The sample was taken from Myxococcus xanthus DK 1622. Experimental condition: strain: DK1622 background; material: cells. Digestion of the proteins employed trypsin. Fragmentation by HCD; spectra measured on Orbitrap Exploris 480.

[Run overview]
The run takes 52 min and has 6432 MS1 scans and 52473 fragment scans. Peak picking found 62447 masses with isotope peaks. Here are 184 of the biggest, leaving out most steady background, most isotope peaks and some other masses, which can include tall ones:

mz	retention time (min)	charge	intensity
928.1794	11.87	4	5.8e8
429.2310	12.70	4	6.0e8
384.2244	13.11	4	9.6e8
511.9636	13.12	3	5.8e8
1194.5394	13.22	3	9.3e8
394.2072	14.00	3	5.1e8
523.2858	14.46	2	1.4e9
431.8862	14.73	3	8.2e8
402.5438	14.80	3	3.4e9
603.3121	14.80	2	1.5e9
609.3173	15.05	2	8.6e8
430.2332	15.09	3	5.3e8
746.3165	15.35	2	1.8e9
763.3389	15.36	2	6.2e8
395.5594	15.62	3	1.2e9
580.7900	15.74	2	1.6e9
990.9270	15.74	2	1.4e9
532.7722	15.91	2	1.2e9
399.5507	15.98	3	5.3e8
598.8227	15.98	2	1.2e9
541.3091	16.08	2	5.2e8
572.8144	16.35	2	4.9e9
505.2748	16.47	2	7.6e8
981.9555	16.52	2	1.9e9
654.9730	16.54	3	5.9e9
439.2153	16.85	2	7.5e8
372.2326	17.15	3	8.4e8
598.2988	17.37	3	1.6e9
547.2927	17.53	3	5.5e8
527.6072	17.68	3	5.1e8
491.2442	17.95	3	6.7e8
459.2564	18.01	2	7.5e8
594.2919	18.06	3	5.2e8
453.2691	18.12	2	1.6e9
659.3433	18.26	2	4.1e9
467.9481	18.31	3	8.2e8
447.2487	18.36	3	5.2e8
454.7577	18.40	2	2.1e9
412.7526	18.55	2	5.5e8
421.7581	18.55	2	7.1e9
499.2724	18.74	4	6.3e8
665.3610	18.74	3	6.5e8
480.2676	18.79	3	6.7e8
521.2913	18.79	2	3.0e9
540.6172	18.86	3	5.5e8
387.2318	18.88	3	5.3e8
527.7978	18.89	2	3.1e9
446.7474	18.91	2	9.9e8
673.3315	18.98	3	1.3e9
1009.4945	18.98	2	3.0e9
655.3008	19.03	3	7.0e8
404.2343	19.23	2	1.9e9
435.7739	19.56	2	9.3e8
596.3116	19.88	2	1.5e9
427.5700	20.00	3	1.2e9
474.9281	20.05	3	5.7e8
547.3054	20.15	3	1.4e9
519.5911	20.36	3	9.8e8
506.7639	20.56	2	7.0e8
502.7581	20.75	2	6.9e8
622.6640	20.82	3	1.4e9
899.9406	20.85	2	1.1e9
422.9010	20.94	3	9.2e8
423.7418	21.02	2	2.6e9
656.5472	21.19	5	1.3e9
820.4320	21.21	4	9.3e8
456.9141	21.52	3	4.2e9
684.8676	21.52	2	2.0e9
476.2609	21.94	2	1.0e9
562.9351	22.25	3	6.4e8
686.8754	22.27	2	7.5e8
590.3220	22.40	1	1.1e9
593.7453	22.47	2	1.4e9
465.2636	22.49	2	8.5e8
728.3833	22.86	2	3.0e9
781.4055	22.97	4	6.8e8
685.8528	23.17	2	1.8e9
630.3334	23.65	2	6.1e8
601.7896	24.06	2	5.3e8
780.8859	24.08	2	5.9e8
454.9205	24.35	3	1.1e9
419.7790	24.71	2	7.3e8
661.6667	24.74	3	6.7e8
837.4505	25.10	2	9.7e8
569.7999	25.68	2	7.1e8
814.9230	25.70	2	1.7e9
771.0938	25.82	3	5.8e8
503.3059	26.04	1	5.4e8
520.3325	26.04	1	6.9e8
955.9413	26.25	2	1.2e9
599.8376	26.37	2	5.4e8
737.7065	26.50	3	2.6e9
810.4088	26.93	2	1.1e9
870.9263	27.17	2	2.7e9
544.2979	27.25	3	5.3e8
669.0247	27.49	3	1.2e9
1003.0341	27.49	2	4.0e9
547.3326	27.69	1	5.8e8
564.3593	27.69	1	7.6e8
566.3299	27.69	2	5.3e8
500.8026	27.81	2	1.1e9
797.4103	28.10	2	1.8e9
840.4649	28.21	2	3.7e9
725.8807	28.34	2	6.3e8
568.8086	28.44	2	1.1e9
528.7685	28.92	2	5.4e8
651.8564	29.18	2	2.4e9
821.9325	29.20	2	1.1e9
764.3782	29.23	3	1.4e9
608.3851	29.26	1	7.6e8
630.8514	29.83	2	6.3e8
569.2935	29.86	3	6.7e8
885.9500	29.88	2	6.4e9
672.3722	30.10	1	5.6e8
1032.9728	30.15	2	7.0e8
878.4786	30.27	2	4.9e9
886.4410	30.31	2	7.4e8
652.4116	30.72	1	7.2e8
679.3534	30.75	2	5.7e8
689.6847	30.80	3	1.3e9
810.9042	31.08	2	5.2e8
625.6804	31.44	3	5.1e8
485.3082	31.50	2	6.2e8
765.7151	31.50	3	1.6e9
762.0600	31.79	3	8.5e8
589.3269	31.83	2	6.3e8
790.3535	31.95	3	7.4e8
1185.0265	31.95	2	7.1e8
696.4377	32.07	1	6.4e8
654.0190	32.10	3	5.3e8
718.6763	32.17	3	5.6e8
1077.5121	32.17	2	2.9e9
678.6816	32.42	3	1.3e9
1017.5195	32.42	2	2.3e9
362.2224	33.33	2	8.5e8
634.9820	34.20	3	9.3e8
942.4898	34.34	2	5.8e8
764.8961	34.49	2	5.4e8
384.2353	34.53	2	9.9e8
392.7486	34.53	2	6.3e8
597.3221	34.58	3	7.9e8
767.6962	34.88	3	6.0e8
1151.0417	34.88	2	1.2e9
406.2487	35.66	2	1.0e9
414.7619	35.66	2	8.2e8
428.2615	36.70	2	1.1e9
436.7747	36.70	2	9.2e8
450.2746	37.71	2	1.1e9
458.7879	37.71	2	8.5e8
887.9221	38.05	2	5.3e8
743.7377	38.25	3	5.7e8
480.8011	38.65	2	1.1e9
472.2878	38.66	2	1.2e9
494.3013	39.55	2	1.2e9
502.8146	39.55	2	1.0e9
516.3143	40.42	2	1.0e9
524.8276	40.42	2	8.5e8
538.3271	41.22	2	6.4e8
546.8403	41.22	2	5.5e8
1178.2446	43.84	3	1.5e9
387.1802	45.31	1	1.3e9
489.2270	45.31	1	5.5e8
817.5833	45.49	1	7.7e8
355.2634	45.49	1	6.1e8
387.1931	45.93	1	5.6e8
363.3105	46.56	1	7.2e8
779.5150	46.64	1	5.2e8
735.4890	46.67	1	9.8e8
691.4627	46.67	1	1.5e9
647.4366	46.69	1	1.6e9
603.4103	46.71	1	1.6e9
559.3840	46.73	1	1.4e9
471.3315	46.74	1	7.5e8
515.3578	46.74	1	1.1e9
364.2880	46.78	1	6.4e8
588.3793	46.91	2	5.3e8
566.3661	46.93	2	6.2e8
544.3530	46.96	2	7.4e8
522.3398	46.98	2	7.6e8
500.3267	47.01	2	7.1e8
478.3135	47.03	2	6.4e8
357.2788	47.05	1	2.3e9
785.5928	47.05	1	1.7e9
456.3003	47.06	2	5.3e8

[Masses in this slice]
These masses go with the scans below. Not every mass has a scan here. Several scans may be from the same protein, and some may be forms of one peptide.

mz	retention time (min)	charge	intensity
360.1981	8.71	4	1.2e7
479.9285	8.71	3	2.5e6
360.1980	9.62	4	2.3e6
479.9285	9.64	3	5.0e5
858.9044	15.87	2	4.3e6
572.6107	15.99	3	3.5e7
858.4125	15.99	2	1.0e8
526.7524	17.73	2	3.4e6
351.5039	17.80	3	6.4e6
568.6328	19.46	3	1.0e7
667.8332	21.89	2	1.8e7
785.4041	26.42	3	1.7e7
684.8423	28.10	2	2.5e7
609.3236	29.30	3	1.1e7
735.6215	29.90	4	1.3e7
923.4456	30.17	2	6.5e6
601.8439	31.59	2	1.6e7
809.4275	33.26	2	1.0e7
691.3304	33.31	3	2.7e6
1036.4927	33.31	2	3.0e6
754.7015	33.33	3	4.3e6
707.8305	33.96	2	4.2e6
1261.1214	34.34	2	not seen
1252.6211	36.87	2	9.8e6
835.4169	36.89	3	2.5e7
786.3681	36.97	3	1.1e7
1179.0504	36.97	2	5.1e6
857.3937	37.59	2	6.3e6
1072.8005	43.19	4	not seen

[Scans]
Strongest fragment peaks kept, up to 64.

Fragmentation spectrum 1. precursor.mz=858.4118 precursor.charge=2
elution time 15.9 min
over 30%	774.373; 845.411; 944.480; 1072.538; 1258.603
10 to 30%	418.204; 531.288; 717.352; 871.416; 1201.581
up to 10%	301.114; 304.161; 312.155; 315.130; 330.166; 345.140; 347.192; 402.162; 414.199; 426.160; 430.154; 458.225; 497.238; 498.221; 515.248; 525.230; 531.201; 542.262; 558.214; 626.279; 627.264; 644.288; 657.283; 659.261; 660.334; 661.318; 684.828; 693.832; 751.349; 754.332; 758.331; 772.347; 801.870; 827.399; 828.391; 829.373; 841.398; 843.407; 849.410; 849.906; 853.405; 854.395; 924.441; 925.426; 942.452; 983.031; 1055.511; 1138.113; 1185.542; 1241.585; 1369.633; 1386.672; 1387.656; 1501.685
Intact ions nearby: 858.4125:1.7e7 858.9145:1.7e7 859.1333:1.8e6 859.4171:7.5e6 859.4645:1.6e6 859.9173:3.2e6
Fragment matches: y2 = 304.161; y3 = 418.204; y4 = 531.288; y5 = 660.334; y6 = 717.352; y7 = 774.373; y8 = 845.411; y9 = 944.480; y10 = 1072.538; y11 = 1201.581; y12 = 1258.603; y13 = 1386.672; y13(2+) = 693.832; y14 = 1501.685; y14(2+) = 751.349; y15(2+) = 801.870; b3 = 330.166; b4 = 458.225; b5 = 515.248; b6 = 644.288; b7 = 772.347; b8 = 871.416; b9 = 942.452; b12 = 1185.542; y8-18 = 827.399; y8-17 = 828.391; y10-17 = 1055.511; y12-17 = 1241.585; y13-17 = 1369.633; y13-18(2+) = 684.828; b3-18 = 312.155; b5-18 = 497.238; b5-17 = 498.221; b6-18 = 626.279; b6-17 = 627.264; b7-18 = 754.332; b8-18 = 853.405; b8-17 = 854.395; b9-18 = 924.441; b9-17 = 925.426; prec-18(2+) = 849.410; prec-17(2+) = 849.906; internal DQG = 301.114; internal QGE = 315.130; internal TDQ = 345.140; internal TDQG = 402.162; internal GEQV = 414.199; internal DQGE = 430.154
Proposed sequence: LTDQGEQVAGGELNER
Estimated confidence: 99%

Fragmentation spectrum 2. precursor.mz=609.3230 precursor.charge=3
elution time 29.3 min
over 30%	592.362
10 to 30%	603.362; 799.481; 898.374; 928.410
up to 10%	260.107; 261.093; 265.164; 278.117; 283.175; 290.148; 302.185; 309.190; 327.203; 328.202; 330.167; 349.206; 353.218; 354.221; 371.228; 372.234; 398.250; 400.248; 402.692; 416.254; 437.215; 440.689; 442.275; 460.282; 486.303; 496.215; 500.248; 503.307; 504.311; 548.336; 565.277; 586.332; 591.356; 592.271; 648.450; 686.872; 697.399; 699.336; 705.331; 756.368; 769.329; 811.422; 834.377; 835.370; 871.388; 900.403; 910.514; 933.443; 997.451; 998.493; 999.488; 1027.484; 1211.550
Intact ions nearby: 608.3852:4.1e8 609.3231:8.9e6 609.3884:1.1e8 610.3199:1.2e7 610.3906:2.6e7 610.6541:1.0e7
Fragment matches: y5 = 603.362; y5(2+) = 302.185; y7 = 799.481; y7(2+) = 400.248; b7 = 699.336; b8 = 756.368; b9 = 871.388; b10 = 928.410; b11 = 1027.484; y5-17 = 586.332; a11 = 999.488; internal GVPV = 353.218
Proposed sequence: ERLDAGGGN[Deamidated]GVPVPFALR
Estimated confidence: 85%
Could also be: anything else (15%)

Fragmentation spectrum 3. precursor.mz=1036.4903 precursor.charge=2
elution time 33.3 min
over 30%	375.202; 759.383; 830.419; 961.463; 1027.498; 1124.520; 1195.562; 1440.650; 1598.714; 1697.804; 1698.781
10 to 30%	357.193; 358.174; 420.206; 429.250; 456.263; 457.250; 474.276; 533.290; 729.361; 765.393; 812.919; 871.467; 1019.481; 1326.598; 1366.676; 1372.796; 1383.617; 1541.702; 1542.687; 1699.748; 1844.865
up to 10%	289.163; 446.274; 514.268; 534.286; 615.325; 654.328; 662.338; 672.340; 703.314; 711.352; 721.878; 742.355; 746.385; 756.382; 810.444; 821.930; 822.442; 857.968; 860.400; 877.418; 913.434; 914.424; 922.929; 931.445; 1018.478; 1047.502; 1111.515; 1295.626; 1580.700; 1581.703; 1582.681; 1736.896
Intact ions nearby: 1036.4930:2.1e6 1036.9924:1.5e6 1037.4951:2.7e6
Fragment matches: y2 = 289.163; y3 = 420.206; y4 = 533.290; y5 = 662.338; y6 = 759.383; y7 = 830.419; y8 = 961.463; y9 = 1124.520; y10 = 1195.562; y11 = 1326.598; y12 = 1383.617; y13 = 1440.650; y14 = 1541.702; y15 = 1598.714; y16 = 1697.804; y17 = 1844.865; y17(2+) = 922.929; b3 = 375.202; b4 = 474.276; b8 = 746.385; b9 = 877.418; b11 = 1111.515; y6-17 = 742.355; y15-18 = 1580.700; y15-17 = 1581.703; y17-17(2+) = 914.424; b3-18 = 357.193; b3-17 = 358.174; b4-18 = 456.263; b4-17 = 457.250; b5-17 = 514.268; b6-17 = 615.325; b7-17 = 672.340; b8-17 = 729.361; b9-17 = 860.400; b10-17 = 931.445; a4 = 446.274; prec-18(2+) = 1027.498
Proposed sequence: QVFVGTGGMAYMAPELMNR
Estimated confidence: 99%

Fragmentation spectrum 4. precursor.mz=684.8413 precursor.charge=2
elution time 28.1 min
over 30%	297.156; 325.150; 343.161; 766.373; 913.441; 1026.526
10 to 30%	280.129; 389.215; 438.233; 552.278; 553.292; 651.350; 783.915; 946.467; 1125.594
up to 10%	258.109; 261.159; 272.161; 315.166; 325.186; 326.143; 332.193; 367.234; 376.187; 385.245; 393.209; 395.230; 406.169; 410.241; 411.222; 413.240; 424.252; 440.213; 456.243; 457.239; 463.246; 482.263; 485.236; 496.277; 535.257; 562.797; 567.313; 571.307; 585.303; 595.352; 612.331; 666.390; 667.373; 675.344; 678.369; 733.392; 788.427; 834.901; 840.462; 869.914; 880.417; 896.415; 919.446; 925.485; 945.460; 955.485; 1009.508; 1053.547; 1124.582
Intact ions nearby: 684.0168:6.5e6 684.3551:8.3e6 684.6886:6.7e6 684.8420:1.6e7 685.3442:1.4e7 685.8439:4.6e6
Fragment matches: y3 = 332.193; y4 = 389.215; y5 = 552.278; y6 = 651.350; y7 = 766.373; y8 = 913.441; y9 = 1026.526; y10 = 1125.594; b3 = 343.161; b4 = 456.243; y8-17 = 896.415; y9-17 = 1009.508; b3-18 = 325.150; b4-18 = 438.233; b5-18 = 585.303; a3 = 315.166; internal LF = 261.159; internal LFD = 376.187; internal YGNA = 406.169
Proposed sequence: ENVLFDVYGNAK
Estimated confidence: 99%

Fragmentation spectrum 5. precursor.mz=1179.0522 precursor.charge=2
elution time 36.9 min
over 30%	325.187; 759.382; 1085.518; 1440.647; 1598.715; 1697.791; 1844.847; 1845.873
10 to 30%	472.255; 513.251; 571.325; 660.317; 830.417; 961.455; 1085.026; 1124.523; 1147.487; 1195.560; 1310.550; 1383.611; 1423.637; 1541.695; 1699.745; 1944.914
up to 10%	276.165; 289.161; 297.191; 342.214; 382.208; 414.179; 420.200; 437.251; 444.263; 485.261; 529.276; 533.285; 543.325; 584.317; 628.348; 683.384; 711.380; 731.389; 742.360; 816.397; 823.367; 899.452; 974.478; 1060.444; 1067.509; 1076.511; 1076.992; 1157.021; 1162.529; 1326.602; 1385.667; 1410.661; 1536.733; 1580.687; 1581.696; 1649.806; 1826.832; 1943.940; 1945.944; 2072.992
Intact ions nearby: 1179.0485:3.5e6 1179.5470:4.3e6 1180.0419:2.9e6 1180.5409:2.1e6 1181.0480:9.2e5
Compared with scan 3, the neutral mass is about 285.12 Da heavier. Recurring here: that scan's y9, y10, y11, y12, y13, y14, y16 and y17. Shifted by that mass: that scan's b3 to 660.317 (b6 here), b9 to 1162.529 (b12 here).
Fragment matches: y2 = 289.161; y3 = 420.200; y4 = 533.285; y7 = 830.417; y8 = 961.455; y9 = 1124.523; y10 = 1195.560; y11 = 1326.602; y12 = 1383.611; y13 = 1440.647; y14 = 1541.695; y16 = 1697.791; y17 = 1844.847; y18 = 1943.940; y20(2+) = 1085.026; b4 = 414.179; b5 = 513.251; b6 = 660.317; b7 = 759.382; b8 = 816.397; b10 = 974.478; b12 = 1162.529; b16 = 1598.715; y13-17 = 1423.637; y17-18 = 1826.832; y20-17(2+) = 1076.511; b7-17 = 742.360; b9-18 = 899.452; b16-18 = 1580.687; b16-17 = 1581.696; a7 = 731.389; internal PQV = 325.187; internal PQVF = 472.255; internal PQVFV = 571.325; internal PQVFVG = 628.348; y20(2+) 13C = 1085.518
Proposed sequence: GMPQVFVGTGGMAYMAPELMNR
Estimated confidence: 99%

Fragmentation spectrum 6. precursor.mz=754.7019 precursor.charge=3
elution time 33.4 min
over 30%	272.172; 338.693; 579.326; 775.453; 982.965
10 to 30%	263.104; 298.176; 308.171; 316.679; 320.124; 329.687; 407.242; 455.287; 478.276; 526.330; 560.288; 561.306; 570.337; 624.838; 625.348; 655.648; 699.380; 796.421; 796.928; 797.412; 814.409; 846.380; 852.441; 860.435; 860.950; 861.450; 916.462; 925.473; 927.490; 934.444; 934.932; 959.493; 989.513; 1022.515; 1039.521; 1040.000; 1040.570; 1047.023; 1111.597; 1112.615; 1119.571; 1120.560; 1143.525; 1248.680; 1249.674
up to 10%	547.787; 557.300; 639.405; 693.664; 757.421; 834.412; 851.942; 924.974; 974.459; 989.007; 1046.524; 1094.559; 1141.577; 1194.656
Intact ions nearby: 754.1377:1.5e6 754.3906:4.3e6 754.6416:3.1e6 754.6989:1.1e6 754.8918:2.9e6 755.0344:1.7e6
Fragment matches: y9 = 1022.515; y10 = 1119.571; y10(2+) = 560.288; y17(2+) = 934.444; y18(2+) = 982.965; y18(3+) = 655.648; b3 = 298.176; b11 = 1143.525; y18-17(2+) = 974.459; internal PE[Cation:Na]A = 320.124
Proposed sequence: SPLPSEVNPEAPSGLDQLFDK, carrying a sodium ion in place of a proton (+21.982 Da) at an undetermined site
Estimated confidence: 40%
Could also be: anything else (60%)

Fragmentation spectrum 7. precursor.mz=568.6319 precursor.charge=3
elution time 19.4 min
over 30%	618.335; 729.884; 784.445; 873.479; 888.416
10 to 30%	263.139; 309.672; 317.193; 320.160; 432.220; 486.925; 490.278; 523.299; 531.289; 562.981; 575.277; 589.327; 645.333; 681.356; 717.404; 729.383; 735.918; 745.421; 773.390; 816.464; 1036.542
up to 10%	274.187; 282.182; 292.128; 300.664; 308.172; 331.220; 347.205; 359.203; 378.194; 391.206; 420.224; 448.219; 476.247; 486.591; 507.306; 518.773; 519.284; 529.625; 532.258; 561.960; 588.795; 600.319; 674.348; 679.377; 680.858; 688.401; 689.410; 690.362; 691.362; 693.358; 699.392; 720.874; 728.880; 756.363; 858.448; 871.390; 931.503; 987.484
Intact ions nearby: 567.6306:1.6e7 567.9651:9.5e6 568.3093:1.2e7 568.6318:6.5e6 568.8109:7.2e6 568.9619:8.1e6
Fragment matches: y3 = 317.193; y4 = 432.220; y5 = 531.289; y6 = 645.333; y7 = 773.390; y8 = 888.416; y9 = 987.484; b4 = 391.206; b5 = 490.278; b6 = 618.335; b6(2+) = 309.672; b7 = 717.404; b7(2+) = 359.203; b9 = 931.503; y7-17 = 756.363; y7-18(2+) = 378.194; y8-17 = 871.390; b6-18(2+) = 300.664; b7-18 = 699.392; a7 = 689.410
Proposed sequence: HPGVVQVVDQNVDAAR
Estimated confidence: 99%

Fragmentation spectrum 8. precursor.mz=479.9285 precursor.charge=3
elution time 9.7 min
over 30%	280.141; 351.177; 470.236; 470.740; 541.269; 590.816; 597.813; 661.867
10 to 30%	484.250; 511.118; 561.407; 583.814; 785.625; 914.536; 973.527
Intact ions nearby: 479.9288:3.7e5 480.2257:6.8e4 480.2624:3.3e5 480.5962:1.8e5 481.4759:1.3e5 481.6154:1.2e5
Fragment matches: b3 = 280.141; b4 = 351.177; b10(2+) = 484.250; b11(2+) = 541.269; b12(2+) = 597.813; b13(2+) = 661.867
Proposed sequence: AAHAAGLTHHNIKP
Estimated confidence: 85%
Could also be: anything else (15%)

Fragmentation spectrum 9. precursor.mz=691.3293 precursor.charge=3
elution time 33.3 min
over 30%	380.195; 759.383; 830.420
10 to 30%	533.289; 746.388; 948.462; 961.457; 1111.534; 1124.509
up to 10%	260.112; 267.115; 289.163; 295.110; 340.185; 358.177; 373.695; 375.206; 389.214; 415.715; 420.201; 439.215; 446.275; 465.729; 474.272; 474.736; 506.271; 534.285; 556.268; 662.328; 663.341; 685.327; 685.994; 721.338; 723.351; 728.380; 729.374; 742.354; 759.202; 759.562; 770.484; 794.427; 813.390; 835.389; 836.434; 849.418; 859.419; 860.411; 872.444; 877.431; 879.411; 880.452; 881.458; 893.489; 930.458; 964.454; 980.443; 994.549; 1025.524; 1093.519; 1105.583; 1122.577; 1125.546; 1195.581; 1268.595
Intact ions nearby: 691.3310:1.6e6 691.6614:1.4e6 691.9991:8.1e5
Same neutral mass as scan 3, at another charge and at about the same time. The peaks in common include that scan's y3, y4, y5, y6, y7, y8, y9 and y10.
Fragment matches: y2 = 289.163; y3 = 420.201; y4 = 533.289; y5 = 662.328; y6 = 759.383; y6(2+) = 380.195; y7 = 830.420; y7(2+) = 415.715; y8 = 961.457; y9 = 1124.509; y10 = 1195.581; b3 = 375.206; b4 = 474.272; b8 = 746.388; b9 = 877.431; b10 = 948.462; b11 = 1111.534; y6-17 = 742.354; y7-17 = 813.390; b3-17 = 358.177; b8-18 = 728.380; b9-18 = 859.419; b9-17 = 860.411; b10-18 = 930.458; b11-18 = 1093.519; a4 = 446.275; prec-18(3+) = 685.327; internal YM-28 = 267.115; internal YM = 295.110; internal PEL = 340.185
Proposed sequence: QVFVGTGGMAYMAPELMNR
Estimated confidence: 99%

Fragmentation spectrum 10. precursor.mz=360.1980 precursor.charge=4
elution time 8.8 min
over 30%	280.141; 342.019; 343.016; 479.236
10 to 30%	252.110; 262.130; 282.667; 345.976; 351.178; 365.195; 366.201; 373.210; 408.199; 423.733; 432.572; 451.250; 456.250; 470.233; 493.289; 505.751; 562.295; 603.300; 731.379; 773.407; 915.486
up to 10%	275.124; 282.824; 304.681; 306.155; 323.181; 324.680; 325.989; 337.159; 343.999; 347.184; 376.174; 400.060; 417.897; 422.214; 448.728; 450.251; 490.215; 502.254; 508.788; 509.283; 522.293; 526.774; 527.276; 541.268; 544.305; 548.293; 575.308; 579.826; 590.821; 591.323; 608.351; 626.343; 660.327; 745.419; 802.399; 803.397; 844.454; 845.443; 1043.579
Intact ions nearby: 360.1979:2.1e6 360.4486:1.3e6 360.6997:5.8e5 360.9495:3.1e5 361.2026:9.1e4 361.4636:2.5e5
Same neutral mass as scan 8, in a different charge state. Recurring here: scan 8's b3, b4 and b11(2+).
Fragment matches: y5 = 608.351; y5(2+) = 304.681; y6 = 745.419; y6(2+) = 373.210; y7(2+) = 423.733; y7(3+) = 282.824; y9(2+) = 508.788; y10(2+) = 544.305; y11(2+) = 579.826; y12(3+) = 432.572; y12(4+) = 324.680; y13(3+) = 456.250; b3 = 280.141; b4 = 351.178; b5 = 422.214; b6 = 479.236; b8(2+) = 347.184; b11(2+) = 541.268; y5-17 = 591.323; b3-18 = 262.130; a4 = 323.181; internal HAAG = 337.159; internal HNI = 365.195; internal THH = 376.174; internal THHN = 490.215; internal HNIK = 493.289; internal HHNI = 502.254
Proposed sequence: AAHAAGLTHHNIKP
Estimated confidence: 99%

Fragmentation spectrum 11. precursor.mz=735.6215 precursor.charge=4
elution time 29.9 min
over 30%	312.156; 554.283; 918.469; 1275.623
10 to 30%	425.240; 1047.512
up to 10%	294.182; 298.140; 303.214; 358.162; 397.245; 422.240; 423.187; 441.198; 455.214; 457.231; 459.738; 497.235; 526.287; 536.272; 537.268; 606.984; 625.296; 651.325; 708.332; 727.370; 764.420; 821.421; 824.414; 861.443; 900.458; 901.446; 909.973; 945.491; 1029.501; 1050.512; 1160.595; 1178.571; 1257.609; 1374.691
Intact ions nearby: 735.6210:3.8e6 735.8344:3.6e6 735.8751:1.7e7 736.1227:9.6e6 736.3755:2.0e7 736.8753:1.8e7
Fragment matches: y2 = 303.214; y15(2+) = 861.443; y16(2+) = 909.973; y16(3+) = 606.984; y17(2+) = 945.491; b8 = 824.414; b10 = 1050.512
Proposed sequence: SPLPSEVNPEAPSGLDQLFDKATQDKR
Estimated confidence: 60%
Could also be: anything else (40%)

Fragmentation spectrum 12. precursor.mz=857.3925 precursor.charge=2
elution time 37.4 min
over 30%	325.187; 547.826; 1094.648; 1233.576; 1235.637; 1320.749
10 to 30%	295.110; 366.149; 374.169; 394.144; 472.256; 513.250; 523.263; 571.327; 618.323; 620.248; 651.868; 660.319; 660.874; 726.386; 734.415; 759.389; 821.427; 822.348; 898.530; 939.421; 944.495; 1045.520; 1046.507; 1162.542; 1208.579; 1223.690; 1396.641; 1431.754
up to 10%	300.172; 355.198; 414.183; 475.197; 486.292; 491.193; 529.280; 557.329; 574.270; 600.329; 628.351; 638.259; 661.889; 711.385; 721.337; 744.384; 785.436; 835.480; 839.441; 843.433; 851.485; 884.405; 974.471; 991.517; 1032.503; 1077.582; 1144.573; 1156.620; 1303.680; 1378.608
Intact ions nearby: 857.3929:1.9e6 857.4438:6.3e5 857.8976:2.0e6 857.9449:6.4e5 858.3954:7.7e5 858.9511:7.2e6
Compared with scan 5, the neutral mass is about 643.32 Da lighter. The peaks in common include scan 5's b4, b5, b6, b7, b10 and b12.
Fragment matches: b4 = 414.183; b5 = 513.250; b6 = 660.319; b7 = 759.389; b10 = 974.471; b12 = 1162.542; b13 = 1233.576; b14 = 1396.641
Proposed sequence: GMPQVFVGTGGMAYMAP
Estimated confidence: 99%

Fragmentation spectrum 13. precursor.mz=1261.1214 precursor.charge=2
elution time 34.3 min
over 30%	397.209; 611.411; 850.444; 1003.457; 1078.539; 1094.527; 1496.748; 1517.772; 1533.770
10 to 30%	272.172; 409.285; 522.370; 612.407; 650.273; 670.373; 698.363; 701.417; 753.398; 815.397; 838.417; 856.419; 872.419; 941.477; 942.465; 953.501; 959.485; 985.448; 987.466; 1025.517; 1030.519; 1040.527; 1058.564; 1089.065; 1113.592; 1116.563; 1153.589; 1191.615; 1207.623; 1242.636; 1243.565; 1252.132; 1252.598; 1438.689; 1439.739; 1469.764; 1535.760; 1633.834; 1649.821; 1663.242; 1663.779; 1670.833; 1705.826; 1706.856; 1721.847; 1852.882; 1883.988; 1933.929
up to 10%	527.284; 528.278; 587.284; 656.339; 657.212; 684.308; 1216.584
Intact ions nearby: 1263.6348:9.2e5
Fragment matches: y2 = 272.172; y6 = 656.339; y7 = 753.398; y8 = 850.444; y10 = 1078.539; y11 = 1191.615; y15 = 1517.772; y17 = 1705.826; y19 = 1933.929; b6 = 587.284; b8 = 815.397; b9 = 872.419; b10 = 1003.457; b7-18 = 684.308; b10-18 = 985.448; internal PALD = 397.209
Proposed sequence: SAM[Oxidation]PALDLGMPSAAIPMPPPSAEPR selected as M+1
Estimated confidence: 85%
Could also be: anything else (15%)

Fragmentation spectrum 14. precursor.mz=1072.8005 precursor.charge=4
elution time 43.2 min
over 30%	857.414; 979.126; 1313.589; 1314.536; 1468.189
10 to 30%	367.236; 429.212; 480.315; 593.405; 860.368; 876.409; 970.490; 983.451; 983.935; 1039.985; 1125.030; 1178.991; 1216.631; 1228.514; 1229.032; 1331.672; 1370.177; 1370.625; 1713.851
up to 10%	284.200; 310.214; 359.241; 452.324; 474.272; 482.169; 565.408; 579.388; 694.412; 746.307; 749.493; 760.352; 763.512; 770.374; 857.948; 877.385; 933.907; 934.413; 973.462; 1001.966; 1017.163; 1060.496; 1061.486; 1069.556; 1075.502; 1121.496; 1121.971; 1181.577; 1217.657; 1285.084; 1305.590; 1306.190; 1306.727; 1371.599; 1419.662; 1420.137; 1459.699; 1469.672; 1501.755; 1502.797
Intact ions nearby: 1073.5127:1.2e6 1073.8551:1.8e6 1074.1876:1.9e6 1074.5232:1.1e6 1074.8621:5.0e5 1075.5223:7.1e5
Fragment matches: no assignments
Proposed sequence: no reliable match

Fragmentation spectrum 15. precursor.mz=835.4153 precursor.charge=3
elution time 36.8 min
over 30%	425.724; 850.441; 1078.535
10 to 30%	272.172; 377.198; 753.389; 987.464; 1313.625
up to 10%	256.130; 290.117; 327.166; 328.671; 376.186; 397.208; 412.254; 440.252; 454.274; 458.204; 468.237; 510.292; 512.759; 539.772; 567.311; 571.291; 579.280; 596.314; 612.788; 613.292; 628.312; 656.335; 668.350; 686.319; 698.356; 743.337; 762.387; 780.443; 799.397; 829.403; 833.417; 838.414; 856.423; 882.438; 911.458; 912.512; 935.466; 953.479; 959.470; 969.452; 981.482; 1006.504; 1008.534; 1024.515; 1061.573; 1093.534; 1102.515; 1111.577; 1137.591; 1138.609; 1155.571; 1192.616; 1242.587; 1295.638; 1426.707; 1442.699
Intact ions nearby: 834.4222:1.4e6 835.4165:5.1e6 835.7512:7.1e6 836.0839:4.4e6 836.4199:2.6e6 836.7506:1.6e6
Fragment matches: y2 = 272.172; y6 = 656.335; y6(2+) = 328.671; y7 = 753.389; y7(2+) = 377.198; y8 = 850.441; y8(2+) = 425.724; y9 = 981.482; y10 = 1078.535; y10(2+) = 539.772; y11(2+) = 596.314; b3 = 290.117; b5 = 458.204; b6 = 571.291; b7 = 686.319; b8 = 799.397; b9 = 856.423; b10 = 987.464; b13 = 1242.587; b14 = 1313.625; b15 = 1426.707; y8-17 = 833.417; b9-18 = 838.414; b10-18 = 969.452; a10 = 959.470; internal PSA = 256.130; internal PSAA = 327.166; internal PALD = 397.208; internal PSAAI = 440.252; internal PALDL = 510.292; internal PALDLG = 567.311; internal PPPSAE = 579.280
Proposed sequence: SAMPALDLGMPSAAIPMPPPSAEPR
Estimated confidence: 99%

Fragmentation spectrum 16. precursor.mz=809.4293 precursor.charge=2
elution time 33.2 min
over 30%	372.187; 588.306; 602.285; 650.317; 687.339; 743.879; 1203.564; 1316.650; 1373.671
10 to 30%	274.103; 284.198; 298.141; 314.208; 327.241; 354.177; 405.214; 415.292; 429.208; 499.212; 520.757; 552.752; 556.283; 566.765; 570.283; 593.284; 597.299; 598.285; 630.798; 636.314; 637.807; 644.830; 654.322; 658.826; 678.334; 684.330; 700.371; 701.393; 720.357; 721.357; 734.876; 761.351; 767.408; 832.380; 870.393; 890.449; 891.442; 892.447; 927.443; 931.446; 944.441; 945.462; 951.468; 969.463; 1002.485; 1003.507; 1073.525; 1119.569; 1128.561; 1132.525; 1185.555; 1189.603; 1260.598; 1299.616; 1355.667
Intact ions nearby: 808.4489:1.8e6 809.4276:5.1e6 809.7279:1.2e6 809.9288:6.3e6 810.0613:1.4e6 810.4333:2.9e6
Fragment matches: y4 = 415.292; b4 = 372.187; b7 = 597.299; b8 = 684.330; b10 = 870.393; b11 = 969.463; b12 = 1132.525; b12(2+) = 566.765; b13 = 1203.564; b13(2+) = 602.285; b14 = 1316.650; b14(2+) = 658.826; b15 = 1373.671; b15(2+) = 687.339; b16(2+) = 743.879; y3-18 = 284.198; b4-18 = 354.177; b13-18 = 1185.555; b13-18(2+) = 593.284; b14-17 = 1299.616; b14-17(2+) = 650.317; b15-18 = 1355.667; b15-18(2+) = 678.334; b16-18(2+) = 734.876; internal SAD = 274.103; internal YALG = 405.214; internal PGASAD = 499.212
Proposed sequence: GGKEPGASADVYALGIL
Estimated confidence: 99%

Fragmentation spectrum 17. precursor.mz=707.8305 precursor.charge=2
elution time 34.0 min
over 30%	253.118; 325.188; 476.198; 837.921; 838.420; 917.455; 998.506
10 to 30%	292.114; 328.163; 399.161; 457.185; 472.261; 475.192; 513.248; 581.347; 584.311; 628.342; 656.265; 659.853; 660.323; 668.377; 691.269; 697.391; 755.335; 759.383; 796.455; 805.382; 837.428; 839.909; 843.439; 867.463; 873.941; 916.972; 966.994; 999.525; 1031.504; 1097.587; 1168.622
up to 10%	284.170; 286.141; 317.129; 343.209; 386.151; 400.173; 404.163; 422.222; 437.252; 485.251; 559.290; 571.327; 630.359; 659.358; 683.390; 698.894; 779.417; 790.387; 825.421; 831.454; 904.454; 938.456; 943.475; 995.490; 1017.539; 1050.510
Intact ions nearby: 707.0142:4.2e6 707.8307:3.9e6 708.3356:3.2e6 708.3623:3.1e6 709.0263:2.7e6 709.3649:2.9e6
Against scan 12, this peptide measures about 299.12 Da lighter. Recurring here: that scan's b5, b6 and b7.
Fragment matches: y2 = 253.118; y7 = 656.265; y8 = 755.335; b5 = 513.248; b6 = 660.323; b7 = 759.383; b9 = 917.455; b11 = 1031.504; a5 = 485.251
Proposed sequence: GMPQVFVGTGGMAY
Estimated confidence: 80%
Could also be: anything else (20%)

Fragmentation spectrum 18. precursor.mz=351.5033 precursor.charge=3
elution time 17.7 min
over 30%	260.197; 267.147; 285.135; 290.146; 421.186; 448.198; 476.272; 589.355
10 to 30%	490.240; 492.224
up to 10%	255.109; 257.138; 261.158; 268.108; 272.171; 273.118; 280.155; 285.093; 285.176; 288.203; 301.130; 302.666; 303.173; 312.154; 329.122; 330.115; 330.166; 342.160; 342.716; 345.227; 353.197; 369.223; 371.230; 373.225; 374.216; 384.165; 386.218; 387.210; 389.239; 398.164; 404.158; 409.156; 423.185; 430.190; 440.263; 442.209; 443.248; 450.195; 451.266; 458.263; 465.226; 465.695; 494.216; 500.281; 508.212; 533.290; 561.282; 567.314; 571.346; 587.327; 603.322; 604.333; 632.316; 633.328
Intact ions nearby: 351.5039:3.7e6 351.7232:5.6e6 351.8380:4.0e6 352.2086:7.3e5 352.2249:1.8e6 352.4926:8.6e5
Fragment matches: y2 = 290.146; y3 = 421.186; y4 = 492.224; b2 = 285.135; b3 = 448.198; b4 = 561.282; b5 = 632.316; y2-17 = 273.118; y3-17 = 404.158; b3-18 = 430.190; a2 = 257.138; a4 = 533.290
Proposed sequence: FHYIAMDR
Estimated confidence: 99%

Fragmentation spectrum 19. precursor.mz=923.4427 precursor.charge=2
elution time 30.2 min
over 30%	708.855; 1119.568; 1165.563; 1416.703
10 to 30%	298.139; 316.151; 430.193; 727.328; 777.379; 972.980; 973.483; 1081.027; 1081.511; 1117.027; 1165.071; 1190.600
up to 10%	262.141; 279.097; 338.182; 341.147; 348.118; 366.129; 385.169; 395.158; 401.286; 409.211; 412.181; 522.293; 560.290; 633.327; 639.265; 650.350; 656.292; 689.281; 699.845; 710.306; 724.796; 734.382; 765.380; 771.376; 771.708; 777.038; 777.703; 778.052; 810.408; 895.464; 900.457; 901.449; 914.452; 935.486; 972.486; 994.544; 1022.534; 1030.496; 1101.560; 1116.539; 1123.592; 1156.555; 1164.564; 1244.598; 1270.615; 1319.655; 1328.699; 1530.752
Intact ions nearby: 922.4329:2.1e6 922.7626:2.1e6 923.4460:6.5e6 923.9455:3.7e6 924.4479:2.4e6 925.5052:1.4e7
Fragment matches: y2 = 262.141; y3 = 409.211; y4 = 522.293; y5 = 650.350; y6 = 765.380; y8 = 935.486; y9 = 1022.534; y10 = 1119.568; y10(2+) = 560.290; y11 = 1190.600; y12 = 1319.655; y13 = 1416.703; y13(2+) = 708.855; y14 = 1530.752; b3 = 316.151; b4 = 430.193; b6 = 656.292; b7 = 727.328; b11 = 1081.511; y5-17 = 633.327; y10-18 = 1101.560; y13-18(2+) = 699.845; b3-18 = 298.139; b4-18 = 412.181; b6-17 = 639.265; b7-17 = 710.306; prec-18(2+) = 914.452; internal NPE = 341.147
Proposed sequence: SEVNPEAPSGLDQLFDK
Estimated confidence: 99%

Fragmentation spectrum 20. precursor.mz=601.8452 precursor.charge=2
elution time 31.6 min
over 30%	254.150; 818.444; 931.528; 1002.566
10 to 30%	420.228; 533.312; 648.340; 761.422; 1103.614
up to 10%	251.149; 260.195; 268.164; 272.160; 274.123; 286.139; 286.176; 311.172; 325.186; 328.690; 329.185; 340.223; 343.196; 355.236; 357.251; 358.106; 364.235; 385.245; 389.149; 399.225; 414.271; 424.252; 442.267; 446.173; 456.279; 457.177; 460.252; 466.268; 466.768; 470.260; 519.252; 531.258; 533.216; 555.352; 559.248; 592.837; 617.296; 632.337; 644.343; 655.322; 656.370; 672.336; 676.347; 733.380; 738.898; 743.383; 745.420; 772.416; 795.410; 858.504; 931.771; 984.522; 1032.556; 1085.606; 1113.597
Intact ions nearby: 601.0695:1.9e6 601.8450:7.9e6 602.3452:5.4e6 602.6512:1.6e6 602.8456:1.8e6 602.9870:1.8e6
Fragment matches: y2 = 260.195; y3 = 420.228; y4 = 533.312; y5 = 648.340; y6 = 761.422; y7 = 818.444; y8 = 931.528; y8(2+) = 466.268; y9 = 1002.566; y10 = 1103.614; b3 = 272.160; b4 = 385.245; b5 = 442.267; b6 = 555.352; y10-18 = 1085.606; b3-18 = 254.150; b5-18 = 424.252; a4 = 357.251; a5 = 414.271; prec-18(2+) = 592.837; internal TAL-18 = 268.164; internal IC[Carbamidomethyl] = 274.123; internal GLD = 286.139; internal TAL = 286.176; internal TALG = 343.196; internal ALGL = 355.236; internal DIC[Carbamidomethyl] = 389.149; internal LGLD = 399.225; y8(2+) 13C = 466.768
Proposed sequence: VTALGLDIC[Carbamidomethyl]LK
Estimated confidence: 99%

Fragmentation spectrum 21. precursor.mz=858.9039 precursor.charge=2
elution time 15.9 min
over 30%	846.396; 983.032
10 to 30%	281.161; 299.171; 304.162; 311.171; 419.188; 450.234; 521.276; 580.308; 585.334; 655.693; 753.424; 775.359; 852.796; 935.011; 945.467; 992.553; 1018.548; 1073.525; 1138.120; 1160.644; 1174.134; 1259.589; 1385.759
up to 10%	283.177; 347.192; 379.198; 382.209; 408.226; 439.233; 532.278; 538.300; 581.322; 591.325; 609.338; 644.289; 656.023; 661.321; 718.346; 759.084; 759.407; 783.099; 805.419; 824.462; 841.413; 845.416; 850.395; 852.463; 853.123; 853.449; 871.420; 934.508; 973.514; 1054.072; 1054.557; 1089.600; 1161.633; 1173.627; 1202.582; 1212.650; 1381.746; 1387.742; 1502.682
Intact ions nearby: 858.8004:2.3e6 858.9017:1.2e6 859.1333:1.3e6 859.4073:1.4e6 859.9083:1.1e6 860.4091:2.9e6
Relative to scan 1, this peptide measures about 0.98 Da heavier. The peaks in common include scan 1's b6, b8 and y2. Moved by the same mass: that scan's y3 to 419.188, y4 to 532.278, y5 to 661.321, y6 to 718.346, y7 to 775.359.
Fragment matches: y2 = 304.162; y3 = 419.188; y4 = 532.278; y5 = 661.321; y6 = 718.346; y7 = 775.359; y8 = 846.396; y9 = 945.467; y10 = 1073.525; y11 = 1202.582; y12 = 1259.589; y14 = 1502.682; b6 = 644.289; b8 = 871.420; prec-17(2+) = 850.395; internal QVA = 299.171
Proposed sequence: LTDQGEQVAGGELN[Deamidated]ER
Estimated confidence: 99%

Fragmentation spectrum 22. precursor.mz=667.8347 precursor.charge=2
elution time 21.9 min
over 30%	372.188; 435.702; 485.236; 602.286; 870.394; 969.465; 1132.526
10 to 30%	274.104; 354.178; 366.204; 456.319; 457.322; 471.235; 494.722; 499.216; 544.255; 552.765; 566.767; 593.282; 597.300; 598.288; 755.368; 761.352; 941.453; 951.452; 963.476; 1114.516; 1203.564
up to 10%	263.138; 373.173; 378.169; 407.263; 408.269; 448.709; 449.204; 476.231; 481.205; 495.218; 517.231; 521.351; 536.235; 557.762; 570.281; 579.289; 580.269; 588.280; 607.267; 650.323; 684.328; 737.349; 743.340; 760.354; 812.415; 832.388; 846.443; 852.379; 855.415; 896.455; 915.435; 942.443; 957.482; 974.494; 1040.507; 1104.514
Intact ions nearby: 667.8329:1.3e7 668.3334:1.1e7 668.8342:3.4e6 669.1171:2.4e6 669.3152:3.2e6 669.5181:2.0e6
Relative to scan 16, the neutral mass is about 283.19 Da lighter. The peaks in common include that scan's b7, b8, b10, b11, b12, b12(2+), b13 and b13(2+).
Fragment matches: y3 = 366.204; y10 = 963.476; b4 = 372.188; b7 = 597.300; b8 = 684.328; b9 = 755.368; b10 = 870.394; b10(2+) = 435.702; b11 = 969.465; b11(2+) = 485.236; b12 = 1132.526; b12(2+) = 566.767; b13 = 1203.564; b13(2+) = 602.286; b4-18 = 354.178; b7-18 = 579.289; b7-17 = 580.269; b10-18 = 852.379; b11-18 = 951.452; b11-18(2+) = 476.231; b12-18 = 1114.516; b12-18(2+) = 557.762; b13-18(2+) = 593.282; internal VY = 263.138; internal SAD = 274.104; internal SADV = 373.173; internal ADVY = 449.204; internal PGASAD = 499.216
Proposed sequence: GGKEPGASADVYAL
Estimated confidence: 99%

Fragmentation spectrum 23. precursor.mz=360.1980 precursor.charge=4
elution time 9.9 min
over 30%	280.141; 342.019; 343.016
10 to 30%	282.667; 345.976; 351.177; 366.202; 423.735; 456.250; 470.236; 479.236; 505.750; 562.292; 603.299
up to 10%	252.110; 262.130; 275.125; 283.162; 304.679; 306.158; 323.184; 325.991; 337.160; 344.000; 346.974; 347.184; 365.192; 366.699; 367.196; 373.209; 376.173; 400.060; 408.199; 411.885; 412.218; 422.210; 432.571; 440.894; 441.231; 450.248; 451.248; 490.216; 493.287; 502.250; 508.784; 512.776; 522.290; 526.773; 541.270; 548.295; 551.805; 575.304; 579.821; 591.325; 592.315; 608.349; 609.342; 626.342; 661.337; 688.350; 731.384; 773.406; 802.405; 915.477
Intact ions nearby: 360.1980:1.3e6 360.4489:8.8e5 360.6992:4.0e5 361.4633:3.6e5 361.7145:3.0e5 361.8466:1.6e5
Same precursor as scan 10. Recurring here: scan 10's y5, y5(2+), y6(2+), y7(2+), y9(2+), y11(2+), y12(3+) and y13(3+).
Fragment matches: y5 = 608.349; y5(2+) = 304.679; y6(2+) = 373.209; y7(2+) = 423.735; y9(2+) = 508.784; y11(2+) = 579.821; y12(3+) = 432.571; y13(3+) = 456.250; b3 = 280.141; b4 = 351.177; b5 = 422.210; b6 = 479.236; b7 = 592.315; b8(2+) = 347.184; b11(2+) = 541.270; y5-17 = 591.325; b3-18 = 262.130; a4 = 323.184; internal HAAG = 337.160; internal HNI = 365.192; internal THH = 376.173; internal THHN = 490.216; internal HNIK = 493.287; internal HHNI = 502.250
Proposed sequence: AAHAAGLTHHNIKP
Estimated confidence: 99%

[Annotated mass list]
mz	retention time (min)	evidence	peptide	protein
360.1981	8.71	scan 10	AAHAAGLTHHNIKP	Serine-threonine protein kinase (Q1DDC5)
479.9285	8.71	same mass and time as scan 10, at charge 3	AAHAAGLTHHNIKP	Serine-threonine protein kinase (Q1DDC5)
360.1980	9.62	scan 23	AAHAAGLTHHNIKP	Serine-threonine protein kinase (Q1DDC5)
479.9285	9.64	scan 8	AAHAAGLTHHNIKP	Serine-threonine protein kinase (Q1DDC5)
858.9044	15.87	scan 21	LTDQGEQVAGGELN[Deamidated]ER	Serine-threonine protein kinase (Q1DDC5)
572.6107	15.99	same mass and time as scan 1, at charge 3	LTDQGEQVAGGELNER	Serine-threonine protein kinase (Q1DDC5)
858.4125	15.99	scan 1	LTDQGEQVAGGELNER	Serine-threonine protein kinase (Q1DDC5)
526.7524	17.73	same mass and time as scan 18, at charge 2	FHYIAMDR	Serine-threonine protein kinase (Q1DDC5)
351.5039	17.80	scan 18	FHYIAMDR	Serine-threonine protein kinase (Q1DDC5)
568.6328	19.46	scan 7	HPGVVQVVDQNVDAAR	Serine-threonine protein kinase (Q1DDC5)
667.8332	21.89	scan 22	GGKEPGASADVYAL	Serine-threonine protein kinase (Q1DDC5)
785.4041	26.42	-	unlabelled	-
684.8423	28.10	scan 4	ENVLFDVYGNAK	Serine-threonine protein kinase (Q1DDC5)
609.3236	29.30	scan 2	ERLDAGGGN[Deamidated]GVPVPFALR	Serine-threonine protein kinase (Q1DDC5)
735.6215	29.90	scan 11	SPLPSEVNPEAPSGLDQLFDKATQDKR (uncertain)	Serine-threonine protein kinase (Q1DDC5), if the peptide is right
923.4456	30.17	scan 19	SEVNPEAPSGLDQLFDK	Serine-threonine protein kinase (Q1DDC5)
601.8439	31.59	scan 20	VTALGLDIC[Carbamidomethyl]LK	Serine-threonine protein kinase (Q1DDC5)
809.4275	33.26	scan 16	GGKEPGASADVYALGIL	Serine-threonine protein kinase (Q1DDC5)
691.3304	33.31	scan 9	QVFVGTGGMAYMAPELMNR	Serine-threonine protein kinase (Q1DDC5)
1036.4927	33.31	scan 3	QVFVGTGGMAYMAPELMNR	Serine-threonine protein kinase (Q1DDC5)
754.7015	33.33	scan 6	SPLPSEVNPEAPSGLDQLFDK with a sodium ion in place of a proton (+21.982 Da) (unlocalised) (only a guess)	Serine-threonine protein kinase (Q1DDC5), if the peptide is right
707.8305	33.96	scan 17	GMPQVFVGTGGMAY (uncertain)	Serine-threonine protein kinase (Q1DDC5), if the peptide is right
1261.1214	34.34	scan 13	SAM[Oxidation]PALDLGMPSAAIPMPPPSAEPR selected as M+1	Serine-threonine protein kinase (Q1DDC5)
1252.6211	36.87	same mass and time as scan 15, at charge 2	SAMPALDLGMPSAAIPMPPPSAEPR	Serine-threonine protein kinase (Q1DDC5)
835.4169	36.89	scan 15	SAMPALDLGMPSAAIPMPPPSAEPR	Serine-threonine protein kinase (Q1DDC5)
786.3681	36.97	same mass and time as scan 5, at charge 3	GMPQVFVGTGGMAYMAPELMNR	Serine-threonine protein kinase (Q1DDC5)
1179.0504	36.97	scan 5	GMPQVFVGTGGMAYMAPELMNR	Serine-threonine protein kinase (Q1DDC5)
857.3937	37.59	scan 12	GMPQVFVGTGGMAYMAP	Serine-threonine protein kinase (Q1DDC5)
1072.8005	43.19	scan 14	unlabelled	-

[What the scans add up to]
- Scans 1, 2, 3, 4, 5, 7, 8, 9, 10, 12, 13, 15, 16, 18, 19, 20, 21, 22 and 23: 14 peptides of Serine-threonine protein kinase (MXAN_1088, Q1DDC5). These scans cover residues 59-66, 72-87, 157-181, 258-268, 301-316, 330-347, 358-383, 400-438 and 456-472 of its 516 residues. Scans 6, 11 and 17 may belong here too.